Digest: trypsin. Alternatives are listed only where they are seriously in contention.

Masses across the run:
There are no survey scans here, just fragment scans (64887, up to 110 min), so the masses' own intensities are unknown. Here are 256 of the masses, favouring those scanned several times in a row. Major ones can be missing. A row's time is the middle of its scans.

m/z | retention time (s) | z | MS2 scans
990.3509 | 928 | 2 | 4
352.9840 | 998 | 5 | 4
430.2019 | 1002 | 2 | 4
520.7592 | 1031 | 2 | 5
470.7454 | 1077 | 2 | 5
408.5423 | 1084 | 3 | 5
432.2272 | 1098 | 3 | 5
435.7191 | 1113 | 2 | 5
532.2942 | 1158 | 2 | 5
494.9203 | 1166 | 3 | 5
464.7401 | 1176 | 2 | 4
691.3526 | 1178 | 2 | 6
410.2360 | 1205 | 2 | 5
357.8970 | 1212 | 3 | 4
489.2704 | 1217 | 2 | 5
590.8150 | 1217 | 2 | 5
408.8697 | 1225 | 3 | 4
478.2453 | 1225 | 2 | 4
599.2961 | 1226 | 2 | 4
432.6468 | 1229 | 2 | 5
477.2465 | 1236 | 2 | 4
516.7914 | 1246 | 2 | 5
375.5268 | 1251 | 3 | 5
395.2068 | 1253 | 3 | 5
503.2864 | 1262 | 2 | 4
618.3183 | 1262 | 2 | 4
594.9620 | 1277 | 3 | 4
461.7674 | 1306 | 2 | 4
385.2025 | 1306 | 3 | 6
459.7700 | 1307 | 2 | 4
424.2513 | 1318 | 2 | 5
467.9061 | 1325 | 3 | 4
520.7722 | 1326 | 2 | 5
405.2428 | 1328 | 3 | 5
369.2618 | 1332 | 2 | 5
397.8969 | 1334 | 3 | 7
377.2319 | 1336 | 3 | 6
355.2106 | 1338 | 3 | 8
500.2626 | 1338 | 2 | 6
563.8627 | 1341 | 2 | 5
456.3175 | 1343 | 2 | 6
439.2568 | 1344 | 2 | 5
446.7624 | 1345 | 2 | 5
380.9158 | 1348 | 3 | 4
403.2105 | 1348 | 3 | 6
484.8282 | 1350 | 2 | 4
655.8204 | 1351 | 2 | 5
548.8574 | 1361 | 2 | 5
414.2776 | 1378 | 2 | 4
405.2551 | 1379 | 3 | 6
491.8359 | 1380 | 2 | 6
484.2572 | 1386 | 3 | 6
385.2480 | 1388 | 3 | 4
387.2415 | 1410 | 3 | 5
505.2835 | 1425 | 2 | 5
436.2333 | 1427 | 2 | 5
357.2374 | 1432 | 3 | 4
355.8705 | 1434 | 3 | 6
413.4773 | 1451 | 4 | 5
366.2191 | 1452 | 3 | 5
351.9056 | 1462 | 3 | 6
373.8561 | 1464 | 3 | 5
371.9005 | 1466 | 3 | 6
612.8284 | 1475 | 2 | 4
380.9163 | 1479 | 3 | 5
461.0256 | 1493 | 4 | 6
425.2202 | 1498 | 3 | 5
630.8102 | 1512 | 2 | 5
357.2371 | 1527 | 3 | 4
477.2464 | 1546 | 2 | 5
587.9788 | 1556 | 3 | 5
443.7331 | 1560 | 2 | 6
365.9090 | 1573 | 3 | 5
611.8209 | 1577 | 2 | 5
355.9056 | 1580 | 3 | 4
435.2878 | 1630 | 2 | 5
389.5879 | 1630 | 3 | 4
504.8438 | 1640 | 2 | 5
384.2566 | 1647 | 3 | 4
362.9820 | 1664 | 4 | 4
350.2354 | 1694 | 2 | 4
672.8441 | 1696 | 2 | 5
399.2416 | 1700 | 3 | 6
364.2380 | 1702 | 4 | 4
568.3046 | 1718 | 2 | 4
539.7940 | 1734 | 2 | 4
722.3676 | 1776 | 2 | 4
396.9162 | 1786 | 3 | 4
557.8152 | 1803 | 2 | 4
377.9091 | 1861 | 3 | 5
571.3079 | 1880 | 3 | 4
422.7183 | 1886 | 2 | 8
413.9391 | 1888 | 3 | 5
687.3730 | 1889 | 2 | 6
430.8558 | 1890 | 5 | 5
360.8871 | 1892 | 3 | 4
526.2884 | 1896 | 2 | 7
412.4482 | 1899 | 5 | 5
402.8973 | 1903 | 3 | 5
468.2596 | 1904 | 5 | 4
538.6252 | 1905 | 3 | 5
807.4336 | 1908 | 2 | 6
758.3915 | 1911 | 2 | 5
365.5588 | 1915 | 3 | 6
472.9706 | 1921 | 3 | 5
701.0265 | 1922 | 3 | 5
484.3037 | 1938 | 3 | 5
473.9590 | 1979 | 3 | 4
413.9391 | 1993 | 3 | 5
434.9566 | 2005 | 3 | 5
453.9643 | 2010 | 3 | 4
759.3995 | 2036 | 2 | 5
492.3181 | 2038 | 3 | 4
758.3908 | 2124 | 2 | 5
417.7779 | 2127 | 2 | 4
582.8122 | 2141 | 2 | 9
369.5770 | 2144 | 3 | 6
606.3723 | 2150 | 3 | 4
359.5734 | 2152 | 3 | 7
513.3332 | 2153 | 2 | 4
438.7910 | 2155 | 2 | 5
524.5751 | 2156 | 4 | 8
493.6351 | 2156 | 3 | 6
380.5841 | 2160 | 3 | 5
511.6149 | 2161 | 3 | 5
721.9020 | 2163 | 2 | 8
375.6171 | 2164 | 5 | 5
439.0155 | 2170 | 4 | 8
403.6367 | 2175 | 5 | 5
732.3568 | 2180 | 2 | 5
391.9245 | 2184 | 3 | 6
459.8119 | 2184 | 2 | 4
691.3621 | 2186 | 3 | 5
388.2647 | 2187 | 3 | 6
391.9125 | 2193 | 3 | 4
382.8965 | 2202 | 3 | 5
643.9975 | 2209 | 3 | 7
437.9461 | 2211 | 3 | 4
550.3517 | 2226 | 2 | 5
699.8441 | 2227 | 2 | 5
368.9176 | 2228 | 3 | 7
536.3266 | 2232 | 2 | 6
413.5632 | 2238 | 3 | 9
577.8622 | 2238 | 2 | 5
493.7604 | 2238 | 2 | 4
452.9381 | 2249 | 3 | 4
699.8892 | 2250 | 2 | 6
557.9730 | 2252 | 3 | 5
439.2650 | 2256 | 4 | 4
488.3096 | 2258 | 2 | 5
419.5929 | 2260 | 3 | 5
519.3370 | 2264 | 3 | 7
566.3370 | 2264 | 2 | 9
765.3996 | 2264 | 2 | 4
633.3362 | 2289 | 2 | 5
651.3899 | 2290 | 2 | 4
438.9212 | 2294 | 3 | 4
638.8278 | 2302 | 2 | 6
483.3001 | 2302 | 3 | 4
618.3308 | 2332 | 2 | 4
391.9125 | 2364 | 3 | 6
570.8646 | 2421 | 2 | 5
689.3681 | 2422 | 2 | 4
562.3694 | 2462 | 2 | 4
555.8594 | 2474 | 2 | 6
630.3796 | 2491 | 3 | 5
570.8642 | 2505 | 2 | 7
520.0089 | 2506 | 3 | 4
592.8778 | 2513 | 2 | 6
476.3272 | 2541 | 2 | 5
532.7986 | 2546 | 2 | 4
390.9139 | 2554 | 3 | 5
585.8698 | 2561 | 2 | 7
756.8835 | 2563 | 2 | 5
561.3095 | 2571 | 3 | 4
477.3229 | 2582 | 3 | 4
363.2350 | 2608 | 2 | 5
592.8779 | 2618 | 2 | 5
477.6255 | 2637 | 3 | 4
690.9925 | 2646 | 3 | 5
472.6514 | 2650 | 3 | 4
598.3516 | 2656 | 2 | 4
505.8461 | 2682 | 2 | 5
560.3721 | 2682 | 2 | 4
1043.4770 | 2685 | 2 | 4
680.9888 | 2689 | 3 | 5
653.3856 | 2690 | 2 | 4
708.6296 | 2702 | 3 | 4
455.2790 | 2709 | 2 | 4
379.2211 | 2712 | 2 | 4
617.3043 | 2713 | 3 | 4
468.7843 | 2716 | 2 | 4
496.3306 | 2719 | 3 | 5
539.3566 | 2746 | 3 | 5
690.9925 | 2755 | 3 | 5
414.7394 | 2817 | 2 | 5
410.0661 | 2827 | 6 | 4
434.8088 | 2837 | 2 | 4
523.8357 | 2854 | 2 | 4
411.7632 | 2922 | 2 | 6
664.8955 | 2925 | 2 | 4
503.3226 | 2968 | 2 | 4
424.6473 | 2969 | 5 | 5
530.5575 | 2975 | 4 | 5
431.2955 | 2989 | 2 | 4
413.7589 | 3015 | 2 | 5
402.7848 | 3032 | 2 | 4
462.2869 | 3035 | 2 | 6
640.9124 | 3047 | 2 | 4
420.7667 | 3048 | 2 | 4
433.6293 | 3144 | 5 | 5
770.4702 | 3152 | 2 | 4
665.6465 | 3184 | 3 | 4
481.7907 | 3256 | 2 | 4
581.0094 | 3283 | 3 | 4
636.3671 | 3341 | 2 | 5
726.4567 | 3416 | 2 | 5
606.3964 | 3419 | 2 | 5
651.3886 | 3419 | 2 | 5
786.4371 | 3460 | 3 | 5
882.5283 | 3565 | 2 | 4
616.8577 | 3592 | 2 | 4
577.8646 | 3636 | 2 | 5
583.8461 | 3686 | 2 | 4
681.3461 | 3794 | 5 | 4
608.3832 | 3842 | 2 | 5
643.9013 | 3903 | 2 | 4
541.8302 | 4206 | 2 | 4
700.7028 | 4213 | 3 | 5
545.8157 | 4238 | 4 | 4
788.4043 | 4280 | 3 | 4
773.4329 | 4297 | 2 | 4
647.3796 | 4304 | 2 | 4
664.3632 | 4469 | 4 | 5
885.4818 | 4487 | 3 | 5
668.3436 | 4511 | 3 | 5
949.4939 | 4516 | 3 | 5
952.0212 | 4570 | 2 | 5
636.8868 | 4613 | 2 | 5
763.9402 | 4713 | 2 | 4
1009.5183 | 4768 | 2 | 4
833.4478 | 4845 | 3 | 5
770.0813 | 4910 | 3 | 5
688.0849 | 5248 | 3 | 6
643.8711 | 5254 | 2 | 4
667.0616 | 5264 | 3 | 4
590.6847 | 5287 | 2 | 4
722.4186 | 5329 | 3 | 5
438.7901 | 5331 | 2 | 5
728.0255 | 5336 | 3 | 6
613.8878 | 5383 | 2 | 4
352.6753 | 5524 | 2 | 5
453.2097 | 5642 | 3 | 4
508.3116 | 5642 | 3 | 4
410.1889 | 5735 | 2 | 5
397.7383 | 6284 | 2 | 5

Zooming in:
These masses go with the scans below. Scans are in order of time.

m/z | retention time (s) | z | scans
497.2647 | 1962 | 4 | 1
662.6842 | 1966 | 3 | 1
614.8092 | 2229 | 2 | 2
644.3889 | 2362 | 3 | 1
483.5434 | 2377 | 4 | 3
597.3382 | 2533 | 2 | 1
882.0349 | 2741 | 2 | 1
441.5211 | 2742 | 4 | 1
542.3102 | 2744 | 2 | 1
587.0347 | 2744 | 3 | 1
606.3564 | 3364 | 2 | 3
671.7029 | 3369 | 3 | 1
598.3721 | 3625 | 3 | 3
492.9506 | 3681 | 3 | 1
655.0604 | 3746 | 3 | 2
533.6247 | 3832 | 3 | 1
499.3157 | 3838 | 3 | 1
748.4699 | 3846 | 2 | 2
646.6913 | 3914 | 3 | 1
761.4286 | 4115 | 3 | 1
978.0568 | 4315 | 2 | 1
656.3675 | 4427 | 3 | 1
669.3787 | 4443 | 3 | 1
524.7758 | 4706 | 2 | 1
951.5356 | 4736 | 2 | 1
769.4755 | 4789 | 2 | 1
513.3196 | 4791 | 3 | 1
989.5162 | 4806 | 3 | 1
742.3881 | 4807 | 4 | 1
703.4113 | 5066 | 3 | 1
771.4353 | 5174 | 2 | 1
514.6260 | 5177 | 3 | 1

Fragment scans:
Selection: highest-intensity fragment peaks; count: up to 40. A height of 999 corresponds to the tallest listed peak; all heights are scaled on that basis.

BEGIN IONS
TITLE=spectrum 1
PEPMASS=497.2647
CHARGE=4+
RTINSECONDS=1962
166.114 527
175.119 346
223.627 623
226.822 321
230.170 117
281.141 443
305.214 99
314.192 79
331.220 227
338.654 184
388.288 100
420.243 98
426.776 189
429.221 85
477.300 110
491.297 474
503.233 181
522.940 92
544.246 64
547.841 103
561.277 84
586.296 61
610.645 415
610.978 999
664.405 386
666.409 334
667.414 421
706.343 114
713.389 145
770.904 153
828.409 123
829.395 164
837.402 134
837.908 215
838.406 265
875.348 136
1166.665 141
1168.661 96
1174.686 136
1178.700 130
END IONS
ID: [+304.2071]-DK[+304.2071]EISEDDDRR [secure, 99%]
Labelled peaks: [(166.114, "y2++"), (175.119, "y1"), (223.627, "y3++"), (281.141, "y4++"), (305.214, "tag ion"), (314.192, "y2-NH3"), (331.220, "y2"), (338.654, "y5++"), (420.243, "b1"), (426.776, "b2++"), (429.221, "y3-NH3"), (491.297, "b3++"), (503.233, "y8++"), (522.940, "y10+++"), (544.246, "y4-NH3"), (547.841, "b4++"), (561.277, "y4"), (713.389, "b7++"), (770.904, "b8++"), (828.409, "b9++"), (875.348, "y7-NH3")]

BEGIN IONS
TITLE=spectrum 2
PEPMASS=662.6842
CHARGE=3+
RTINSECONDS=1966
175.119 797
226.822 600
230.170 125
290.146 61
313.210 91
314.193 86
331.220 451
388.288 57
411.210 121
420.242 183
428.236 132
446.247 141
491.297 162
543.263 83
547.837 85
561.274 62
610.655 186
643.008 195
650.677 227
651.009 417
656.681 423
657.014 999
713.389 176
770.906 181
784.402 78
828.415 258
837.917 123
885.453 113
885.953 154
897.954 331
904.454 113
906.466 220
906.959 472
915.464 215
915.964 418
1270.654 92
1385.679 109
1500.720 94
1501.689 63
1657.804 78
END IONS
The same neutral mass as scan 1, in a different charge state and at about the same time. The peaks in common include that scan's b3++, b4++, b7++, b8++, b9++, y1, y2 and y4.
ID: [+304.2071]-DK[+304.2071]EISEDDDRR [secure, 99%]
Labelled peaks: [(175.119, "y1"), (313.210, "y2-H2O"), (314.193, "y2-NH3"), (331.220, "y2"), (420.242, "b1"), (428.236, "y3-H2O"), (446.247, "y3"), (491.297, "b3++"), (543.263, "y4-H2O"), (547.837, "b4++"), (561.274, "y4"), (656.681, "prec-H2O+++"), (657.014, "prec-NH3+++"), (713.389, "b7++"), (770.906, "b8++"), (828.415, "b9++"), (897.954, "b10-NH3++"), (906.466, "b10++")]

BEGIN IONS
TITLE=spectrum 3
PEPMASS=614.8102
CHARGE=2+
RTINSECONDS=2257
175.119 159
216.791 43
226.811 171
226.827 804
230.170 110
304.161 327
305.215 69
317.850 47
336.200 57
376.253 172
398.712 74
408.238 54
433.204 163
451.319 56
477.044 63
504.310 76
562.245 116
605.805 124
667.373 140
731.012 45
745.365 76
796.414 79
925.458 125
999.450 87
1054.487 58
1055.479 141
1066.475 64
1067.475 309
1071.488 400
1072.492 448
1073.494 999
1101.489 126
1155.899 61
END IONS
ID: [+304.2071]-ADAFSEER [favoured, 65%]; alternatively anything else [outside chance, 35%]
Labelled peaks: [(175.119, "y1"), (304.161, "y2"), (305.215, "tag ion"), (376.253, "b1"), (433.204, "y3"), (605.805, "prec-H2O++"), (796.414, "b5"), (925.458, "b6")]

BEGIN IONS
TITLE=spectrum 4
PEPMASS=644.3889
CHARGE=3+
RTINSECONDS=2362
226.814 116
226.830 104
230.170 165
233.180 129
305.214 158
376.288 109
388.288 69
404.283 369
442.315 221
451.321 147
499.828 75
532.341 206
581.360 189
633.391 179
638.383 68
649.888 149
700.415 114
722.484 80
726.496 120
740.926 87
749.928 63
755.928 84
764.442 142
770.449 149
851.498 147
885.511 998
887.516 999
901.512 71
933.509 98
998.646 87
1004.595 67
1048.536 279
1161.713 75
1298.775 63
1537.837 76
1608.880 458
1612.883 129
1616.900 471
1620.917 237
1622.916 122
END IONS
ID: [+304.2071]-VQTHYDK[+304.2071]K[+304.2071] [secure, 99%]
Labelled peaks: [(305.214, "tag ion"), (376.288, "a1"), (404.283, "b1"), (442.315, "y2++"), (451.321, "y1"), (499.828, "y3++"), (532.341, "b2"), (581.360, "y4++"), (633.391, "b3"), (638.383, "prec-H2O+++"), (649.888, "y5++"), (700.415, "y6++"), (740.926, "b7++"), (755.928, "y7-NH3++"), (764.442, "y7++"), (770.449, "b4"), (933.509, "b5"), (998.646, "y3"), (1048.536, "b6"), (1161.713, "y4"), (1298.775, "y5")]

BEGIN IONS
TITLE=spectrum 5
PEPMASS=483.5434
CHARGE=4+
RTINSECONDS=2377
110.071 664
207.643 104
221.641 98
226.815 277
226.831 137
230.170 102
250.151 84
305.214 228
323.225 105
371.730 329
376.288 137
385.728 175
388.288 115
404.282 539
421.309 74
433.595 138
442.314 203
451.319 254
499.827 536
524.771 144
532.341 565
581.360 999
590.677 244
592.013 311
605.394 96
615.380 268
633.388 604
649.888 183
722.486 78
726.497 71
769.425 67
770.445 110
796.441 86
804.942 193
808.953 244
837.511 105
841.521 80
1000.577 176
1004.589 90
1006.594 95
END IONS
The same neutral mass as scan 4, in a different charge state and at about the same time. Recurring here: scan 4's b2, b3, b4, y1, y2++, y3++, y4++ and y5++.
ID: [+304.2071]-VQTHYDK[+304.2071]K[+304.2071] [secure, 99%]
Labelled peaks: [(110.071, "immonium H"), (305.214, "tag ion"), (376.288, "a1"), (385.728, "b4++"), (404.282, "b1"), (433.595, "y5+++"), (442.314, "y2++"), (451.319, "y1"), (499.827, "y3++"), (524.771, "b6++"), (532.341, "b2"), (581.360, "y4++"), (605.394, "a3"), (615.380, "b3-H2O"), (633.388, "b3"), (649.888, "y5++"), (770.445, "b4")]

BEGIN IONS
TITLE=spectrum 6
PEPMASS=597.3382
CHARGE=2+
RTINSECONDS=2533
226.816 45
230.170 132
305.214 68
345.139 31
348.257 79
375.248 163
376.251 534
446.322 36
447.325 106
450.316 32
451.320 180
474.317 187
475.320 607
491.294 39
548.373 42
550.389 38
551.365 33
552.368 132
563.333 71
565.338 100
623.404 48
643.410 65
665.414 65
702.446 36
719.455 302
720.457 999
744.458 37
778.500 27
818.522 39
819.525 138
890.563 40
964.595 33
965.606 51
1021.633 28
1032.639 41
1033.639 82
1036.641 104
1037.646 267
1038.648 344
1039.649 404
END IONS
ID: TQDAIDVK[+304.2071] [favoured, 80%]; alternatively anything else [outside chance, 20%]
Labelled peaks: [(305.214, "tag ion"), (345.139, "b3"), (451.320, "y1"), (550.389, "y2"), (665.414, "y3"), (778.500, "y4")]

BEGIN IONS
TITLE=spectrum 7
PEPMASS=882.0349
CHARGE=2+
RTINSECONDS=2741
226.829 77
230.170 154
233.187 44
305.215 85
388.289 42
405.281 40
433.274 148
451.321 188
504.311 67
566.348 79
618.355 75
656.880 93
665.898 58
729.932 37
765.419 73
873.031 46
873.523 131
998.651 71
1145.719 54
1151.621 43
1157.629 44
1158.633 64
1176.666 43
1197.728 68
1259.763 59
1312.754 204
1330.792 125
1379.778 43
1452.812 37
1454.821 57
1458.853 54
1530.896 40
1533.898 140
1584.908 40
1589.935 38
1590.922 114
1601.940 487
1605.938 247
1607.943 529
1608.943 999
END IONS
ID: [+304.2071]-QANFK[+304.2071]DK[+304.2071] [secure, 99%]
Labelled peaks: [(305.215, "tag ion"), (405.281, "a1"), (433.274, "b1"), (451.321, "y1"), (504.311, "b2"), (566.348, "y2"), (618.355, "b3"), (656.880, "b6++"), (665.898, "y6++"), (765.419, "b4"), (873.031, "prec-H2O++"), (873.523, "prec-NH3++"), (998.651, "y3"), (1145.719, "y4"), (1197.728, "b5"), (1259.763, "y5"), (1312.754, "b6"), (1330.792, "y6")]

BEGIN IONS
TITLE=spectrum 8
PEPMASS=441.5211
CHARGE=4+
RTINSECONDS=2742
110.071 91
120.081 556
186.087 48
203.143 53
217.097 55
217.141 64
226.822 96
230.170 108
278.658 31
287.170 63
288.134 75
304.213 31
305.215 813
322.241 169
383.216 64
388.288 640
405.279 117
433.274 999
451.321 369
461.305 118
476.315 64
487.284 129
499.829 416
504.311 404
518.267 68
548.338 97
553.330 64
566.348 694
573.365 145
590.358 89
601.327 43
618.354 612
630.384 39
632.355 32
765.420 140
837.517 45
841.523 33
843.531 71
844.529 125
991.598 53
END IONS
The same neutral mass as scan 7, at another charge and at about the same time. Shared peaks include scan 7's b1, b2, b3, b4, y1 and y2.
ID: [+304.2071]-QANFK[+304.2071]DK[+304.2071] [secure, 99%]
Labelled peaks: [(120.081, "immonium F"), (186.087, "internal AN"), (305.215, "tag ion"), (405.279, "a1"), (433.274, "b1"), (451.321, "y1"), (476.315, "a2"), (487.284, "b2-NH3"), (499.829, "y3++"), (504.311, "b2"), (548.338, "y2-H2O"), (566.348, "y2"), (573.365, "y4++"), (590.358, "a3"), (601.327, "b3-NH3"), (618.354, "b3"), (630.384, "y5++"), (765.420, "b4")]

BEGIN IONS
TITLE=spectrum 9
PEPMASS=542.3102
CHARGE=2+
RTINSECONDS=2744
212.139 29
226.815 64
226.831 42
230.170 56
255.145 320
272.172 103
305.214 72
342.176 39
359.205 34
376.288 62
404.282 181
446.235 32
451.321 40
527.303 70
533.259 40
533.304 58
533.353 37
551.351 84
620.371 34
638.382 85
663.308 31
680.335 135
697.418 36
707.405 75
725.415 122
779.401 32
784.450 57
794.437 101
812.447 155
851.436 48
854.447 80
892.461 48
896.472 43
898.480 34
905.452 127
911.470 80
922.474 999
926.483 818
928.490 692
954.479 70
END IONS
ID: [+304.2071]-VFSSSPR [secure, 99%]
Labelled peaks: [(255.145, "y2-NH3"), (272.172, "y2"), (305.214, "tag ion"), (342.176, "y3-NH3"), (359.205, "y3"), (376.288, "a1"), (404.282, "b1"), (446.235, "y4"), (533.304, "prec-H2O++"), (551.351, "b2"), (620.371, "b3-H2O"), (638.382, "b3"), (663.308, "y6-NH3"), (680.335, "y6"), (697.418, "a4"), (707.405, "b4-H2O"), (725.415, "b4"), (784.450, "a5"), (794.437, "b5-H2O"), (812.447, "b5")]

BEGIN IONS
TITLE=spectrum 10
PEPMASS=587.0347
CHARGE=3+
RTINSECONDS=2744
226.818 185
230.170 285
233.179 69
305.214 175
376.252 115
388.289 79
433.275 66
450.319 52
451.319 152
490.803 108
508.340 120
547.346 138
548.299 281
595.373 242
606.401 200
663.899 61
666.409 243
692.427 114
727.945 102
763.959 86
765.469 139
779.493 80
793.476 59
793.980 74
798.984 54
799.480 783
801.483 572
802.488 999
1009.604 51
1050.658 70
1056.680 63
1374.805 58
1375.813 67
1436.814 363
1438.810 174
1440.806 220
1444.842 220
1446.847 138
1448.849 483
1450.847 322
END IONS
ID: [+304.2071]-AGDK[+304.2071]LASGK[+304.2071] [secure, 99%]
Labelled peaks: [(305.214, "tag ion"), (376.252, "b1"), (433.275, "b2"), (451.319, "y1"), (490.803, "b4++"), (508.340, "y2"), (547.346, "b5++"), (548.299, "b3"), (595.373, "y3"), (606.401, "y6++"), (666.409, "y4"), (692.427, "y8++"), (779.493, "y5")]

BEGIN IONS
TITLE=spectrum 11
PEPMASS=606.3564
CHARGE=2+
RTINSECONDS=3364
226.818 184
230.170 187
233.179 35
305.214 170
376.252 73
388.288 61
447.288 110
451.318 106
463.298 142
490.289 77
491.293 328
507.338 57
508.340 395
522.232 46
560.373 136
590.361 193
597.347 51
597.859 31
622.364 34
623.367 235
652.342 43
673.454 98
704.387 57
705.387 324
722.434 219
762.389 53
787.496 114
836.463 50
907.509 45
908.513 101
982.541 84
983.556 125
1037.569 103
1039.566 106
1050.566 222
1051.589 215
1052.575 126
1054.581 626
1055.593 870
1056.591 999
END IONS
ID: [+304.2071]-AAILNYSR [probable, 90%]
Labelled peaks: [(305.214, "tag ion"), (376.252, "b1"), (447.288, "b2"), (522.232, "y4-NH3"), (560.373, "b3"), (597.347, "prec-H2O++"), (652.342, "y5"), (673.454, "b4"), (787.496, "b5"), (836.463, "y7")]

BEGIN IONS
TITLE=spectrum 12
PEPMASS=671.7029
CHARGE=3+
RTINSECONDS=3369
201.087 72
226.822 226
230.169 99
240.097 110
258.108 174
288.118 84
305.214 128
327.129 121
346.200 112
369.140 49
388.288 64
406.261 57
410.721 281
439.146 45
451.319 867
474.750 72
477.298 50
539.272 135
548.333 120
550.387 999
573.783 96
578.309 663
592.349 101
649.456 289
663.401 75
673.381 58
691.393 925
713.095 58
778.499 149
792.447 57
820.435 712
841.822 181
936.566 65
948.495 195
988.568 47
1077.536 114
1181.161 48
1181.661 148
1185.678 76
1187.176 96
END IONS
ID: [+304.2071]-SGEIEQESAEVVK[+304.2071] [secure, 99%]
Labelled peaks: [(201.087, "internal AE"), (240.097, "internal EQ-H2O"), (258.108, "internal EQ"), (288.118, "internal ESA"), (305.214, "tag ion"), (451.319, "y1"), (550.387, "y2"), (578.309, "b3"), (649.456, "y3"), (663.401, "a4"), (673.381, "b4-H2O"), (691.393, "b4"), (778.499, "y4"), (820.435, "b5"), (936.566, "y6"), (948.495, "b6"), (1077.536, "b7")]

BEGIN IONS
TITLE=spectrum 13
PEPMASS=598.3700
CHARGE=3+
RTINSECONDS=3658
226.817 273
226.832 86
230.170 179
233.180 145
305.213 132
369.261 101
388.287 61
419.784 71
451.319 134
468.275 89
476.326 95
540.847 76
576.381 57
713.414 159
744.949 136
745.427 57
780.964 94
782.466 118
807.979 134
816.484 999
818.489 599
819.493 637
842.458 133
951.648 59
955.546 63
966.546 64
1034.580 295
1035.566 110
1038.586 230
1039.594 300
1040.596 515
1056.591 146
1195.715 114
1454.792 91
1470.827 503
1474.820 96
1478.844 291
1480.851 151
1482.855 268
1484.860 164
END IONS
ID: [+304.2071]-K[+304.2071]TLEDFK[+304.2071] [secure, 99%]
Labelled peaks: [(305.213, "tag ion"), (369.261, "b1++"), (419.784, "b2++"), (451.319, "y1"), (476.326, "b3++"), (540.847, "b4++"), (713.414, "y3"), (842.458, "y4"), (951.648, "b3"), (955.546, "y5"), (1038.586, "y6-H2O"), (1039.594, "y6-H2O isotope"), (1056.591, "y6"), (1195.715, "b5")]

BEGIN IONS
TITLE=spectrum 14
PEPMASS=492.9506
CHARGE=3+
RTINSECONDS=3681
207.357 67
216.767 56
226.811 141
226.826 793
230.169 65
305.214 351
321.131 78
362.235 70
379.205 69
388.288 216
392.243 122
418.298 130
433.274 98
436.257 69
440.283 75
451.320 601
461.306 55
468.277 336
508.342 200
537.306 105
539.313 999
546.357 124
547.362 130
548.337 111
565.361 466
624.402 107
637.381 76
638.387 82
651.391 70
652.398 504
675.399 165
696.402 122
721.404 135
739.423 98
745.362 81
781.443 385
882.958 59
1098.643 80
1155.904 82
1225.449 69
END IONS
ID: [+304.2071]-YALEMNK[+304.2071] [secure, 98%]
Labelled peaks: [(305.214, "tag ion"), (440.283, "a1"), (451.320, "y1"), (468.277, "b1"), (539.313, "b2"), (548.337, "y2-NH3"), (565.361, "y2"), (624.402, "a3"), (652.398, "b3"), (696.402, "y3"), (781.443, "b4")]

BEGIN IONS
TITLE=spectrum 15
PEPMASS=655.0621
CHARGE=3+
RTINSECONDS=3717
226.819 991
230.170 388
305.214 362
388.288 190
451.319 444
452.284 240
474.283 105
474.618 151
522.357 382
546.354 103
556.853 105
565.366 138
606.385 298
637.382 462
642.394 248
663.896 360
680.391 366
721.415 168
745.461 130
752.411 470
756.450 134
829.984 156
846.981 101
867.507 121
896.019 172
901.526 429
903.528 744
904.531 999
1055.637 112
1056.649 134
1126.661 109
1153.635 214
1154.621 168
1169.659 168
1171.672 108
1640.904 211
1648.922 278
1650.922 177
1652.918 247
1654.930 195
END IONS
ID: [+304.2071]-FIDK[+304.2071]VN[+0.9840]DAK[+304.2071] [secure, 99%]
Labelled peaks: [(305.214, "tag ion"), (451.319, "y1"), (452.284, "b1"), (522.357, "y2"), (556.853, "b4++"), (565.366, "b2"), (606.385, "b5++"), (637.382, "y3"), (642.394, "y6++"), (663.896, "b6++"), (680.391, "b3"), (721.415, "b7++"), (752.411, "y4"), (756.450, "y8++")]

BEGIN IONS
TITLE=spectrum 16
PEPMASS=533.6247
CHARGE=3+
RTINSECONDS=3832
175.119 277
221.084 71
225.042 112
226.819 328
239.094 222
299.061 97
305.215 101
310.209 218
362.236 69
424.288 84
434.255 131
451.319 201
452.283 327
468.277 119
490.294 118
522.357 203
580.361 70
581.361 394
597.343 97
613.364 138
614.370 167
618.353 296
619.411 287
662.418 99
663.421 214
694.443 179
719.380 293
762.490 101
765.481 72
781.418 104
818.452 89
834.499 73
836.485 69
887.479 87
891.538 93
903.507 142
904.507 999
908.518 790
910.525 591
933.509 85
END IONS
ID: [+304.2071]-GQQYVWGITSR [secure, 99%]
Labelled peaks: [(175.119, "y1"), (305.215, "tag ion"), (362.236, "b1"), (490.294, "b2"), (618.353, "b3"), (719.380, "y6"), (781.418, "b4"), (818.452, "y7")]

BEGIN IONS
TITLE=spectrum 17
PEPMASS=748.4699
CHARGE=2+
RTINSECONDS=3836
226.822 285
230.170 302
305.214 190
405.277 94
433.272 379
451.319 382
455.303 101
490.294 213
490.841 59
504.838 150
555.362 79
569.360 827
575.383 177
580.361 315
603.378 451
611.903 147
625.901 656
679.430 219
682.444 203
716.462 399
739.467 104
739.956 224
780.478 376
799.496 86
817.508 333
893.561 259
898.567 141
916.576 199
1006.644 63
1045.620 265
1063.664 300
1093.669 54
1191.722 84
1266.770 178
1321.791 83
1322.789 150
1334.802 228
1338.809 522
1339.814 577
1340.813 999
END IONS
ID: [+304.2071]-QGLLTVEK[+304.2071] [secure, 99%]
Labelled peaks: [(305.214, "tag ion"), (405.277, "a1"), (433.272, "b1"), (451.319, "y1"), (490.294, "b2"), (575.383, "a3"), (580.361, "y2"), (603.378, "b3"), (679.430, "y3"), (716.462, "b4"), (739.467, "prec-H2O++"), (739.956, "prec-NH3++"), (780.478, "y4"), (799.496, "b5-H2O"), (817.508, "b5"), (893.561, "y5"), (898.567, "b6-H2O"), (916.576, "b6"), (1006.644, "y6"), (1045.620, "b7"), (1063.664, "y7")]

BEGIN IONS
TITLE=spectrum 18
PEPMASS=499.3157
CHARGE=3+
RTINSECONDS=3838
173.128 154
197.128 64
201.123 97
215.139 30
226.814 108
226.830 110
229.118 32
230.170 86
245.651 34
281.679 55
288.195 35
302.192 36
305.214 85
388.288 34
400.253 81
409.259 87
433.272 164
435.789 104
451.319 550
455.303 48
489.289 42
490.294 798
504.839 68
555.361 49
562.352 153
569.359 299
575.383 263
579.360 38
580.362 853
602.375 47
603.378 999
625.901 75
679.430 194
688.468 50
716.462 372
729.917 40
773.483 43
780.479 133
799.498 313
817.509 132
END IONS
Same neutral mass as scan 17, at another charge and at about the same time. Recurring here: scan 17's b2, b3, b4, b5, y1, y2, y3 and y4.
ID: [+304.2071]-QGLLTVEK[+304.2071] [secure, 99%]
Labelled peaks: [(173.128, "internal TV-CO"), (197.128, "internal LT-H2O"), (201.123, "internal TV"), (215.139, "internal LT"), (229.118, "internal VE"), (281.679, "y2-H2O++"), (305.214, "tag ion"), (433.272, "b1"), (451.319, "y1"), (490.294, "b2"), (562.352, "y2-H2O"), (575.383, "a3"), (580.362, "y2"), (603.378, "b3"), (679.430, "y3"), (688.468, "a4"), (716.462, "b4"), (780.479, "y4"), (799.498, "b5-H2O"), (817.509, "b5")]

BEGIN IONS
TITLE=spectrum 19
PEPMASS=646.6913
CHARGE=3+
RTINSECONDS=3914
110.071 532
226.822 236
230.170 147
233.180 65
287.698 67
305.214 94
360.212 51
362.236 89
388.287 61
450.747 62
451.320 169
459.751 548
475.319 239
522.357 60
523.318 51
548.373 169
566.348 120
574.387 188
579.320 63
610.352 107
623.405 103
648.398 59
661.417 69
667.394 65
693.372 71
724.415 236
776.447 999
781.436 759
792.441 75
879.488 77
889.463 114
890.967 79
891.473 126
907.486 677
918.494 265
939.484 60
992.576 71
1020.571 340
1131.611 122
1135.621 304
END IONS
ID: [+304.2071]-GLVSDMIHGGTK[+304.2071]D [secure, 99%]
Labelled peaks: [(110.071, "immonium H"), (305.214, "tag ion"), (362.236, "b1"), (450.747, "y6-H2O++"), (459.751, "y6++"), (475.319, "b2"), (566.348, "y2"), (574.387, "b3"), (579.320, "b8++"), (648.398, "internal GGTK[+304.2071]"), (661.417, "b4"), (667.394, "y3"), (724.415, "y4"), (776.447, "b5"), (781.436, "y5"), (879.488, "a6"), (907.486, "b6"), (918.494, "y6"), (992.576, "a7"), (1020.571, "b7")]

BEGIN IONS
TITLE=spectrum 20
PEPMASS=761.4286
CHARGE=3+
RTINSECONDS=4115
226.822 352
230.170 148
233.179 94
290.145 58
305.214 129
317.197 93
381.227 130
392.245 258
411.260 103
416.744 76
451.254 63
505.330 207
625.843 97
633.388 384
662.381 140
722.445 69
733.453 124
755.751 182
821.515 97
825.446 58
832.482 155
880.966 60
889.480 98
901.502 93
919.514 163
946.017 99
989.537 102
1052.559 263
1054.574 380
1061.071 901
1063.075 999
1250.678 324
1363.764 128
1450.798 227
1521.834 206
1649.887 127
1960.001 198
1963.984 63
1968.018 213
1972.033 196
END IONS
ID: [+304.2071]-SLQQASLWNEVK[+304.2071]DR [secure, 99%]
Labelled peaks: [(290.145, "y2"), (305.214, "tag ion"), (392.245, "b1"), (411.260, "y4++"), (505.330, "b2"), (625.843, "y7++"), (633.388, "b3"), (722.445, "y3"), (755.751, "prec-NH3+++"), (821.515, "y4"), (825.446, "y11++"), (832.482, "b5"), (880.966, "y12-NH3++"), (889.480, "y12++"), (901.502, "b6-H2O"), (919.514, "b6"), (946.017, "y13++"), (1054.574, "b13++"), (1250.678, "y7"), (1363.764, "y8"), (1450.798, "y9"), (1521.834, "y10"), (1649.887, "y11")]

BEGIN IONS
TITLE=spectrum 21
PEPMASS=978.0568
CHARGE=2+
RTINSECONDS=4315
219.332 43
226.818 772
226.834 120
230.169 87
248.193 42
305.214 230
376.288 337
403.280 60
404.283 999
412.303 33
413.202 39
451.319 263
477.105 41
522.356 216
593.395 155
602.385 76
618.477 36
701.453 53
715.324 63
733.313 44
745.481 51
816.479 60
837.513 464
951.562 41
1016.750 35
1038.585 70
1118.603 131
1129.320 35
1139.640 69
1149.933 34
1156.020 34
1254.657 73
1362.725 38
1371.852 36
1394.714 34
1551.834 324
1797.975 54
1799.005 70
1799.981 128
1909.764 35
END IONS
ID: [+304.2071]-VPTVDTSNPFAAK[+304.2071] [secure, 99%]
Labelled peaks: [(305.214, "tag ion"), (376.288, "a1"), (404.283, "b1"), (413.202, "internal PTVD"), (451.319, "y1"), (522.356, "y2"), (593.395, "y3"), (602.385, "b3"), (701.453, "b4"), (816.479, "b5"), (837.513, "y5"), (951.562, "y6"), (1038.585, "y7"), (1118.603, "b8"), (1139.640, "y8"), (1254.657, "y9"), (1362.725, "b10"), (1551.834, "y12")]

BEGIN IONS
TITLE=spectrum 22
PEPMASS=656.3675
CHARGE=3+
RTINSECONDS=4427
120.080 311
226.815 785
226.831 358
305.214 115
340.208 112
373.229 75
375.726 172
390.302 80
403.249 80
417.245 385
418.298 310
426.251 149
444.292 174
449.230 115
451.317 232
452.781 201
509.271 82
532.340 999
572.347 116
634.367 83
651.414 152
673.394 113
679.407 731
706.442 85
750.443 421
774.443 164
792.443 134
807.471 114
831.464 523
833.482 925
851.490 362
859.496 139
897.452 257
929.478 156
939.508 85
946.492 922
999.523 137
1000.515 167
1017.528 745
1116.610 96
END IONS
ID: [+304.2071]-INFATVAN[+0.9840]GTTQGLVR [secure, 99%]
Labelled peaks: [(120.080, "immonium F"), (305.214, "tag ion"), (390.302, "a1"), (418.298, "b1"), (444.292, "y4"), (509.271, "y10++"), (532.340, "b2"), (572.347, "y5"), (651.414, "a3"), (673.394, "y6"), (679.407, "b3"), (750.443, "b4"), (774.443, "y7"), (831.464, "y8"), (833.482, "b5-H2O"), (851.490, "b5"), (946.492, "y9"), (999.523, "y10-H2O"), (1017.528, "y10")]

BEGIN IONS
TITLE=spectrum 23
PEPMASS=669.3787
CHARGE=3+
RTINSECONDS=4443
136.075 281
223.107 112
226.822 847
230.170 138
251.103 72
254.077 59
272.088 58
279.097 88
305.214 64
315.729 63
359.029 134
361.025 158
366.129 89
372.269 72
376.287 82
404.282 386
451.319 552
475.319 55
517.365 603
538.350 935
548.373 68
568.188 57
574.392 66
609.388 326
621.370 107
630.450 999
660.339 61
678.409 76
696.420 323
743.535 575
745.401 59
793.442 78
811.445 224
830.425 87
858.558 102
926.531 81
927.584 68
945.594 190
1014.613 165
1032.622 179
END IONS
ID: [+304.2071]-VILLN[+0.9840]SSYDSASK[+304.2071] [secure, 99%]
Labelled peaks: [(136.075, "immonium Y"), (223.107, "internal SY-CO"), (251.103, "internal SY"), (279.097, "internal YD"), (305.214, "tag ion"), (366.129, "internal SYD"), (376.287, "a1"), (404.282, "b1"), (451.319, "y1"), (517.365, "b2"), (538.350, "y2"), (609.388, "y3"), (630.450, "b3"), (678.409, "y4-H2O"), (696.420, "y4"), (743.535, "b4"), (793.442, "y5-H2O"), (811.445, "y5"), (858.558, "b5"), (927.584, "b6-H2O"), (945.594, "b6"), (1014.613, "b7-H2O"), (1032.622, "b7")]

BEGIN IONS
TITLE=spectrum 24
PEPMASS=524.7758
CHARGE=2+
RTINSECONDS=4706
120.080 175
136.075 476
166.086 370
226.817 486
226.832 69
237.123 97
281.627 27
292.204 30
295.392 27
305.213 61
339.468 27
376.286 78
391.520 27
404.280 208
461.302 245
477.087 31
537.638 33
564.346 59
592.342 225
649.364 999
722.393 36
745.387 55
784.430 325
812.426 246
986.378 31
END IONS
ID: [+304.2071]-VGMGYAF [secure, 99%]
Labelled peaks: [(120.080, "immonium F"), (136.075, "immonium Y"), (166.086, "y1"), (237.123, "y2"), (305.213, "tag ion"), (376.286, "a1"), (404.280, "b1"), (461.302, "b2"), (564.346, "a3"), (592.342, "b3"), (649.364, "b4"), (784.430, "a5"), (812.426, "b5")]

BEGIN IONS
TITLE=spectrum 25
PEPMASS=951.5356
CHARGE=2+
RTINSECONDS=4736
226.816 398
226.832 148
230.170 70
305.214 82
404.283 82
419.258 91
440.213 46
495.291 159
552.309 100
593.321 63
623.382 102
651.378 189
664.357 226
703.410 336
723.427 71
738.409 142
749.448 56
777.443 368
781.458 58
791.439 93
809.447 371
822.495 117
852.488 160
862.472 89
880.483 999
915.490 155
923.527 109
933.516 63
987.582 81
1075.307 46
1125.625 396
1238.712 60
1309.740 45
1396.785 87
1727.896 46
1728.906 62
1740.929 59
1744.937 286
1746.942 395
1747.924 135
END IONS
ID: [+304.2071]-NSSALPLPDLNITSR [secure, 99%]
Labelled peaks: [(305.214, "tag ion"), (419.258, "b1"), (440.213, "internal PDLN"), (593.321, "b3"), (664.357, "b4"), (703.410, "y6"), (749.448, "a5"), (777.443, "b5"), (915.490, "y8"), (987.582, "b7"), (1125.625, "y10"), (1238.712, "y11"), (1309.740, "y12"), (1396.785, "y13")]

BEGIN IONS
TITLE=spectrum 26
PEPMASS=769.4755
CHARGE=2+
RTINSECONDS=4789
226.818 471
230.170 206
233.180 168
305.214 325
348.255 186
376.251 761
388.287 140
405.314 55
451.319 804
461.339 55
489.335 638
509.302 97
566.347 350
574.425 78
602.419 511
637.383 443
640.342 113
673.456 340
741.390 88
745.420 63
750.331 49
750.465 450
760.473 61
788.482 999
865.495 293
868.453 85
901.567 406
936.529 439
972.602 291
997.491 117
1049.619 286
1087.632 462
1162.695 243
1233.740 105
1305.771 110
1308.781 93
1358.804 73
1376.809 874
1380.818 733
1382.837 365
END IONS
ID: [+304.2071]-ALLADIADK[+304.2071] [secure, 99%]
Labelled peaks: [(305.214, "tag ion"), (348.255, "a1"), (376.251, "b1"), (451.319, "y1"), (461.339, "a2"), (489.335, "b2"), (566.347, "y2"), (574.425, "a3"), (602.419, "b3"), (637.383, "y3"), (673.456, "b4"), (750.465, "y4"), (760.473, "prec-H2O++"), (788.482, "b5"), (865.495, "y5"), (901.567, "b6"), (936.529, "y6"), (972.602, "b7"), (1049.619, "y7"), (1087.632, "b8"), (1162.695, "y8")]

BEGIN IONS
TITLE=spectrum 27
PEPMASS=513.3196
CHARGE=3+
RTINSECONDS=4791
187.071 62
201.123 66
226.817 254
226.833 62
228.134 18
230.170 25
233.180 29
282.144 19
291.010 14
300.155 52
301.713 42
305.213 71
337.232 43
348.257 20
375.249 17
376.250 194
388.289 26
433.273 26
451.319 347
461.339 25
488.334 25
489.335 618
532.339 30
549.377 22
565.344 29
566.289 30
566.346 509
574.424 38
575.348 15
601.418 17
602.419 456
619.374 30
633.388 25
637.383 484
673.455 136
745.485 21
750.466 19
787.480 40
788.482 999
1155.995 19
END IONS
The same neutral mass as scan 26, at another charge and at about the same time. The peaks in common include that scan's b2, b3, b4, b5, y1, y2, y3 and y4.
ID: [+304.2071]-ALLADIADK[+304.2071] [secure, 99%]
Labelled peaks: [(187.071, "internal AD"), (300.155, "internal LAD"), (305.213, "tag ion"), (348.257, "a1"), (376.250, "b1"), (451.319, "y1"), (461.339, "a2"), (489.335, "b2"), (566.346, "y2"), (574.424, "a3"), (602.419, "b3"), (619.374, "y3-H2O"), (637.383, "y3"), (673.455, "b4"), (750.466, "y4"), (788.482, "b5")]

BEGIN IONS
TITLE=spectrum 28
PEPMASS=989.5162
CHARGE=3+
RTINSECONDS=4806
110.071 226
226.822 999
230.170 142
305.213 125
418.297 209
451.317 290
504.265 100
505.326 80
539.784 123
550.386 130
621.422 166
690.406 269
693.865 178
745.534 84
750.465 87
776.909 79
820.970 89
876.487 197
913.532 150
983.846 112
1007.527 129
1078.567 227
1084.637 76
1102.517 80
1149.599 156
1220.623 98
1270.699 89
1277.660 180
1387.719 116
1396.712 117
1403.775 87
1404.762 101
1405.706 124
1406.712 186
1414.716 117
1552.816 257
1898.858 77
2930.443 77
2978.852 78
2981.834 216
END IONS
ID: [+304.2071]-LSANWMAAAGHPGEDAGLYEAVK[+304.2071] [secure, 99%]
Labelled peaks: [(110.071, "immonium H"), (305.213, "tag ion"), (418.297, "b1"), (451.317, "y1"), (505.326, "b2"), (550.386, "y2"), (621.422, "y3"), (690.406, "b4"), (750.465, "y4"), (776.909, "y12++"), (876.487, "b5"), (913.532, "y5"), (983.846, "prec-NH3+++"), (1007.527, "b6"), (1078.567, "b7"), (1149.599, "b8"), (1220.623, "b9"), (1277.660, "b10"), (1396.712, "b11-H2O"), (1414.716, "b11"), (1552.816, "y12")]

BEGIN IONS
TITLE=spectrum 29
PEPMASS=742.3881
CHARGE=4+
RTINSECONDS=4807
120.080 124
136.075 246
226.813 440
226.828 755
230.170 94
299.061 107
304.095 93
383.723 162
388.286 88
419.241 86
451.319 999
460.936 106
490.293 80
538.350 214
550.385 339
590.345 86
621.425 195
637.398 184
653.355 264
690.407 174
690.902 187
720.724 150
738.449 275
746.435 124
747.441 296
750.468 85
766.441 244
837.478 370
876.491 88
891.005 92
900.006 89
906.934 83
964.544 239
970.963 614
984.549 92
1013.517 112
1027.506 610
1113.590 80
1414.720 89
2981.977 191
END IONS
Same neutral mass as scan 28, in a different charge state and at about the same time. Recurring here: that scan's b4, b5, b11, y1, y2, y3 and y4.
ID: [+304.2071]-LSANWMAAAGHPGEDAGLYEAVK[+304.2071] [probable, 90%]
Labelled peaks: [(136.075, "immonium Y"), (451.319, "y1"), (550.385, "y2"), (621.425, "y3"), (690.407, "b4"), (750.468, "y4"), (876.491, "b5"), (906.934, "b15++"), (970.963, "b17++"), (1027.506, "b18++"), (1414.720, "b11")]
Probably mixed in: [+304.2071]-NAYIAFEM[+15.9949]PETWK[+304.2071] (3+), giving b2 490.293, y2 637.398, b3 653.355, y3 738.449, b4 766.441, b5 837.478, y5 964.544, b6 984.549, b7 1113.590

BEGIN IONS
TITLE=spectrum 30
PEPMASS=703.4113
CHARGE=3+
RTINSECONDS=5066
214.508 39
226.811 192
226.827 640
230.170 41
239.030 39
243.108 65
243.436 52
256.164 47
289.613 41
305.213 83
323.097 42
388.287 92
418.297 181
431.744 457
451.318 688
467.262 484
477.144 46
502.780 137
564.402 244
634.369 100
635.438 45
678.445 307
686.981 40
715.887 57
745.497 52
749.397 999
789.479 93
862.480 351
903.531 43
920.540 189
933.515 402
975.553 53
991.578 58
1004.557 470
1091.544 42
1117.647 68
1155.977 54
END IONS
ID: [+304.2071]-ITDDLAALANQNLK[+304.2071] [secure, 99%]
Labelled peaks: [(243.108, "internal NQ"), (256.164, "internal LAA"), (305.213, "tag ion"), (418.297, "b1"), (451.318, "y1"), (564.402, "y2"), (634.369, "b3"), (678.445, "y3"), (749.397, "b4"), (789.479, "y4-NH3"), (862.480, "b5"), (920.540, "y5"), (933.515, "b6"), (991.578, "y6"), (1004.557, "b7"), (1117.647, "b8")]

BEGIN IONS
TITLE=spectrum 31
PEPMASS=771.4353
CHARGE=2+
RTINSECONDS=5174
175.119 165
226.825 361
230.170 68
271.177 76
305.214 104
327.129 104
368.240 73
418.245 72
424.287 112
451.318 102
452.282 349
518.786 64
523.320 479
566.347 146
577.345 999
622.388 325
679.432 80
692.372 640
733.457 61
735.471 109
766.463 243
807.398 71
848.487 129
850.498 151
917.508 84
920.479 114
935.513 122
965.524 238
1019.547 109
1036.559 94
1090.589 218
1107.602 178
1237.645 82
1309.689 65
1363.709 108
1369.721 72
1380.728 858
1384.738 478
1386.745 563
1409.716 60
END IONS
ID: [+304.2071]-FAVIDDAAFLR [secure, 99%]
Labelled peaks: [(175.119, "y1"), (271.177, "y2-NH3"), (305.214, "tag ion"), (418.245, "y3-NH3"), (424.287, "a1"), (452.282, "b1"), (523.320, "b2"), (577.345, "y5"), (622.388, "b3"), (692.372, "y6"), (735.471, "b4"), (807.398, "y7"), (850.498, "b5"), (920.479, "y8"), (965.524, "b6"), (1019.547, "y9"), (1036.559, "b7"), (1090.589, "y10"), (1107.602, "b8")]

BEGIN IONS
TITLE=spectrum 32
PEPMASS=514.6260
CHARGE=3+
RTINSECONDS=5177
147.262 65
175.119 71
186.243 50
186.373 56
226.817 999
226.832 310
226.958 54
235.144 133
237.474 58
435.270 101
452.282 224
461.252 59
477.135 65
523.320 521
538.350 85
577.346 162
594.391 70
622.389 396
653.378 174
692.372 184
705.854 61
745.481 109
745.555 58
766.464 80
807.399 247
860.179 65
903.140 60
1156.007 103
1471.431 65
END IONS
The same neutral mass as scan 31, in a different charge state and at about the same time. Recurring here: that scan's b1, b2, b3, y1, y5, y6 and y7.
ID: [+304.2071]-FAVIDDAAFLR [secure, 99%]
Labelled peaks: [(175.119, "y1"), (435.270, "y3"), (452.282, "b1"), (523.320, "b2"), (577.346, "y5"), (594.391, "a3"), (622.389, "b3"), (692.372, "y6"), (807.399, "y7")]

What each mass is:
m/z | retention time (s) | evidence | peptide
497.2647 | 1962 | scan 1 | [+304.2071]-DK[+304.2071]EISEDDDRR
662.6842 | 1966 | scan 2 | [+304.2071]-DK[+304.2071]EISEDDDRR
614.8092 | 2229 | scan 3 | [+304.2071]-ADAFSEER (uncertain)
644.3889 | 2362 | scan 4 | [+304.2071]-VQTHYDK[+304.2071]K[+304.2071]
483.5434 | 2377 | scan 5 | [+304.2071]-VQTHYDK[+304.2071]K[+304.2071]
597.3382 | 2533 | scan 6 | TQDAIDVK[+304.2071] (uncertain)
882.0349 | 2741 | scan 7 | [+304.2071]-QANFK[+304.2071]DK[+304.2071]
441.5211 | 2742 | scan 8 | [+304.2071]-QANFK[+304.2071]DK[+304.2071]
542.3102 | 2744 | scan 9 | [+304.2071]-VFSSSPR
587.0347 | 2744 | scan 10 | [+304.2071]-AGDK[+304.2071]LASGK[+304.2071]
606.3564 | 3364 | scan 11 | [+304.2071]-AAILNYSR
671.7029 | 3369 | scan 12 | [+304.2071]-SGEIEQESAEVVK[+304.2071]
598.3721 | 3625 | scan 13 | [+304.2071]-K[+304.2071]TLEDFK[+304.2071]
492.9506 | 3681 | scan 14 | [+304.2071]-YALEMNK[+304.2071]
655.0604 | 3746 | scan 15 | [+304.2071]-FIDK[+304.2071]VN[+0.9840]DAK[+304.2071]
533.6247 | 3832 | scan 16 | [+304.2071]-GQQYVWGITSR
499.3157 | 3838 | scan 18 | [+304.2071]-QGLLTVEK[+304.2071]
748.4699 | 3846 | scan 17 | [+304.2071]-QGLLTVEK[+304.2071]
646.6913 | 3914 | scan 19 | [+304.2071]-GLVSDMIHGGTK[+304.2071]D
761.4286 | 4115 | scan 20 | [+304.2071]-SLQQASLWNEVK[+304.2071]DR
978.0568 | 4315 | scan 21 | [+304.2071]-VPTVDTSNPFAAK[+304.2071]
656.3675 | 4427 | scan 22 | [+304.2071]-INFATVAN[+0.9840]GTTQGLVR
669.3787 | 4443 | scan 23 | [+304.2071]-VILLN[+0.9840]SSYDSASK[+304.2071]
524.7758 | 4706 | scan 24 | [+304.2071]-VGMGYAF
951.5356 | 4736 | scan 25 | [+304.2071]-NSSALPLPDLNITSR
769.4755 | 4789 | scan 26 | [+304.2071]-ALLADIADK[+304.2071]
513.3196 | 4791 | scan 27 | [+304.2071]-ALLADIADK[+304.2071]
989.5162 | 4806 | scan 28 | [+304.2071]-LSANWMAAAGHPGEDAGLYEAVK[+304.2071]
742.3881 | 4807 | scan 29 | [+304.2071]-LSANWMAAAGHPGEDAGLYEAVK[+304.2071]
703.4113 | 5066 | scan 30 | [+304.2071]-ITDDLAALANQNLK[+304.2071]
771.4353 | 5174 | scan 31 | [+304.2071]-FAVIDDAAFLR
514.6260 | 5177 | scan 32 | [+304.2071]-FAVIDDAAFLR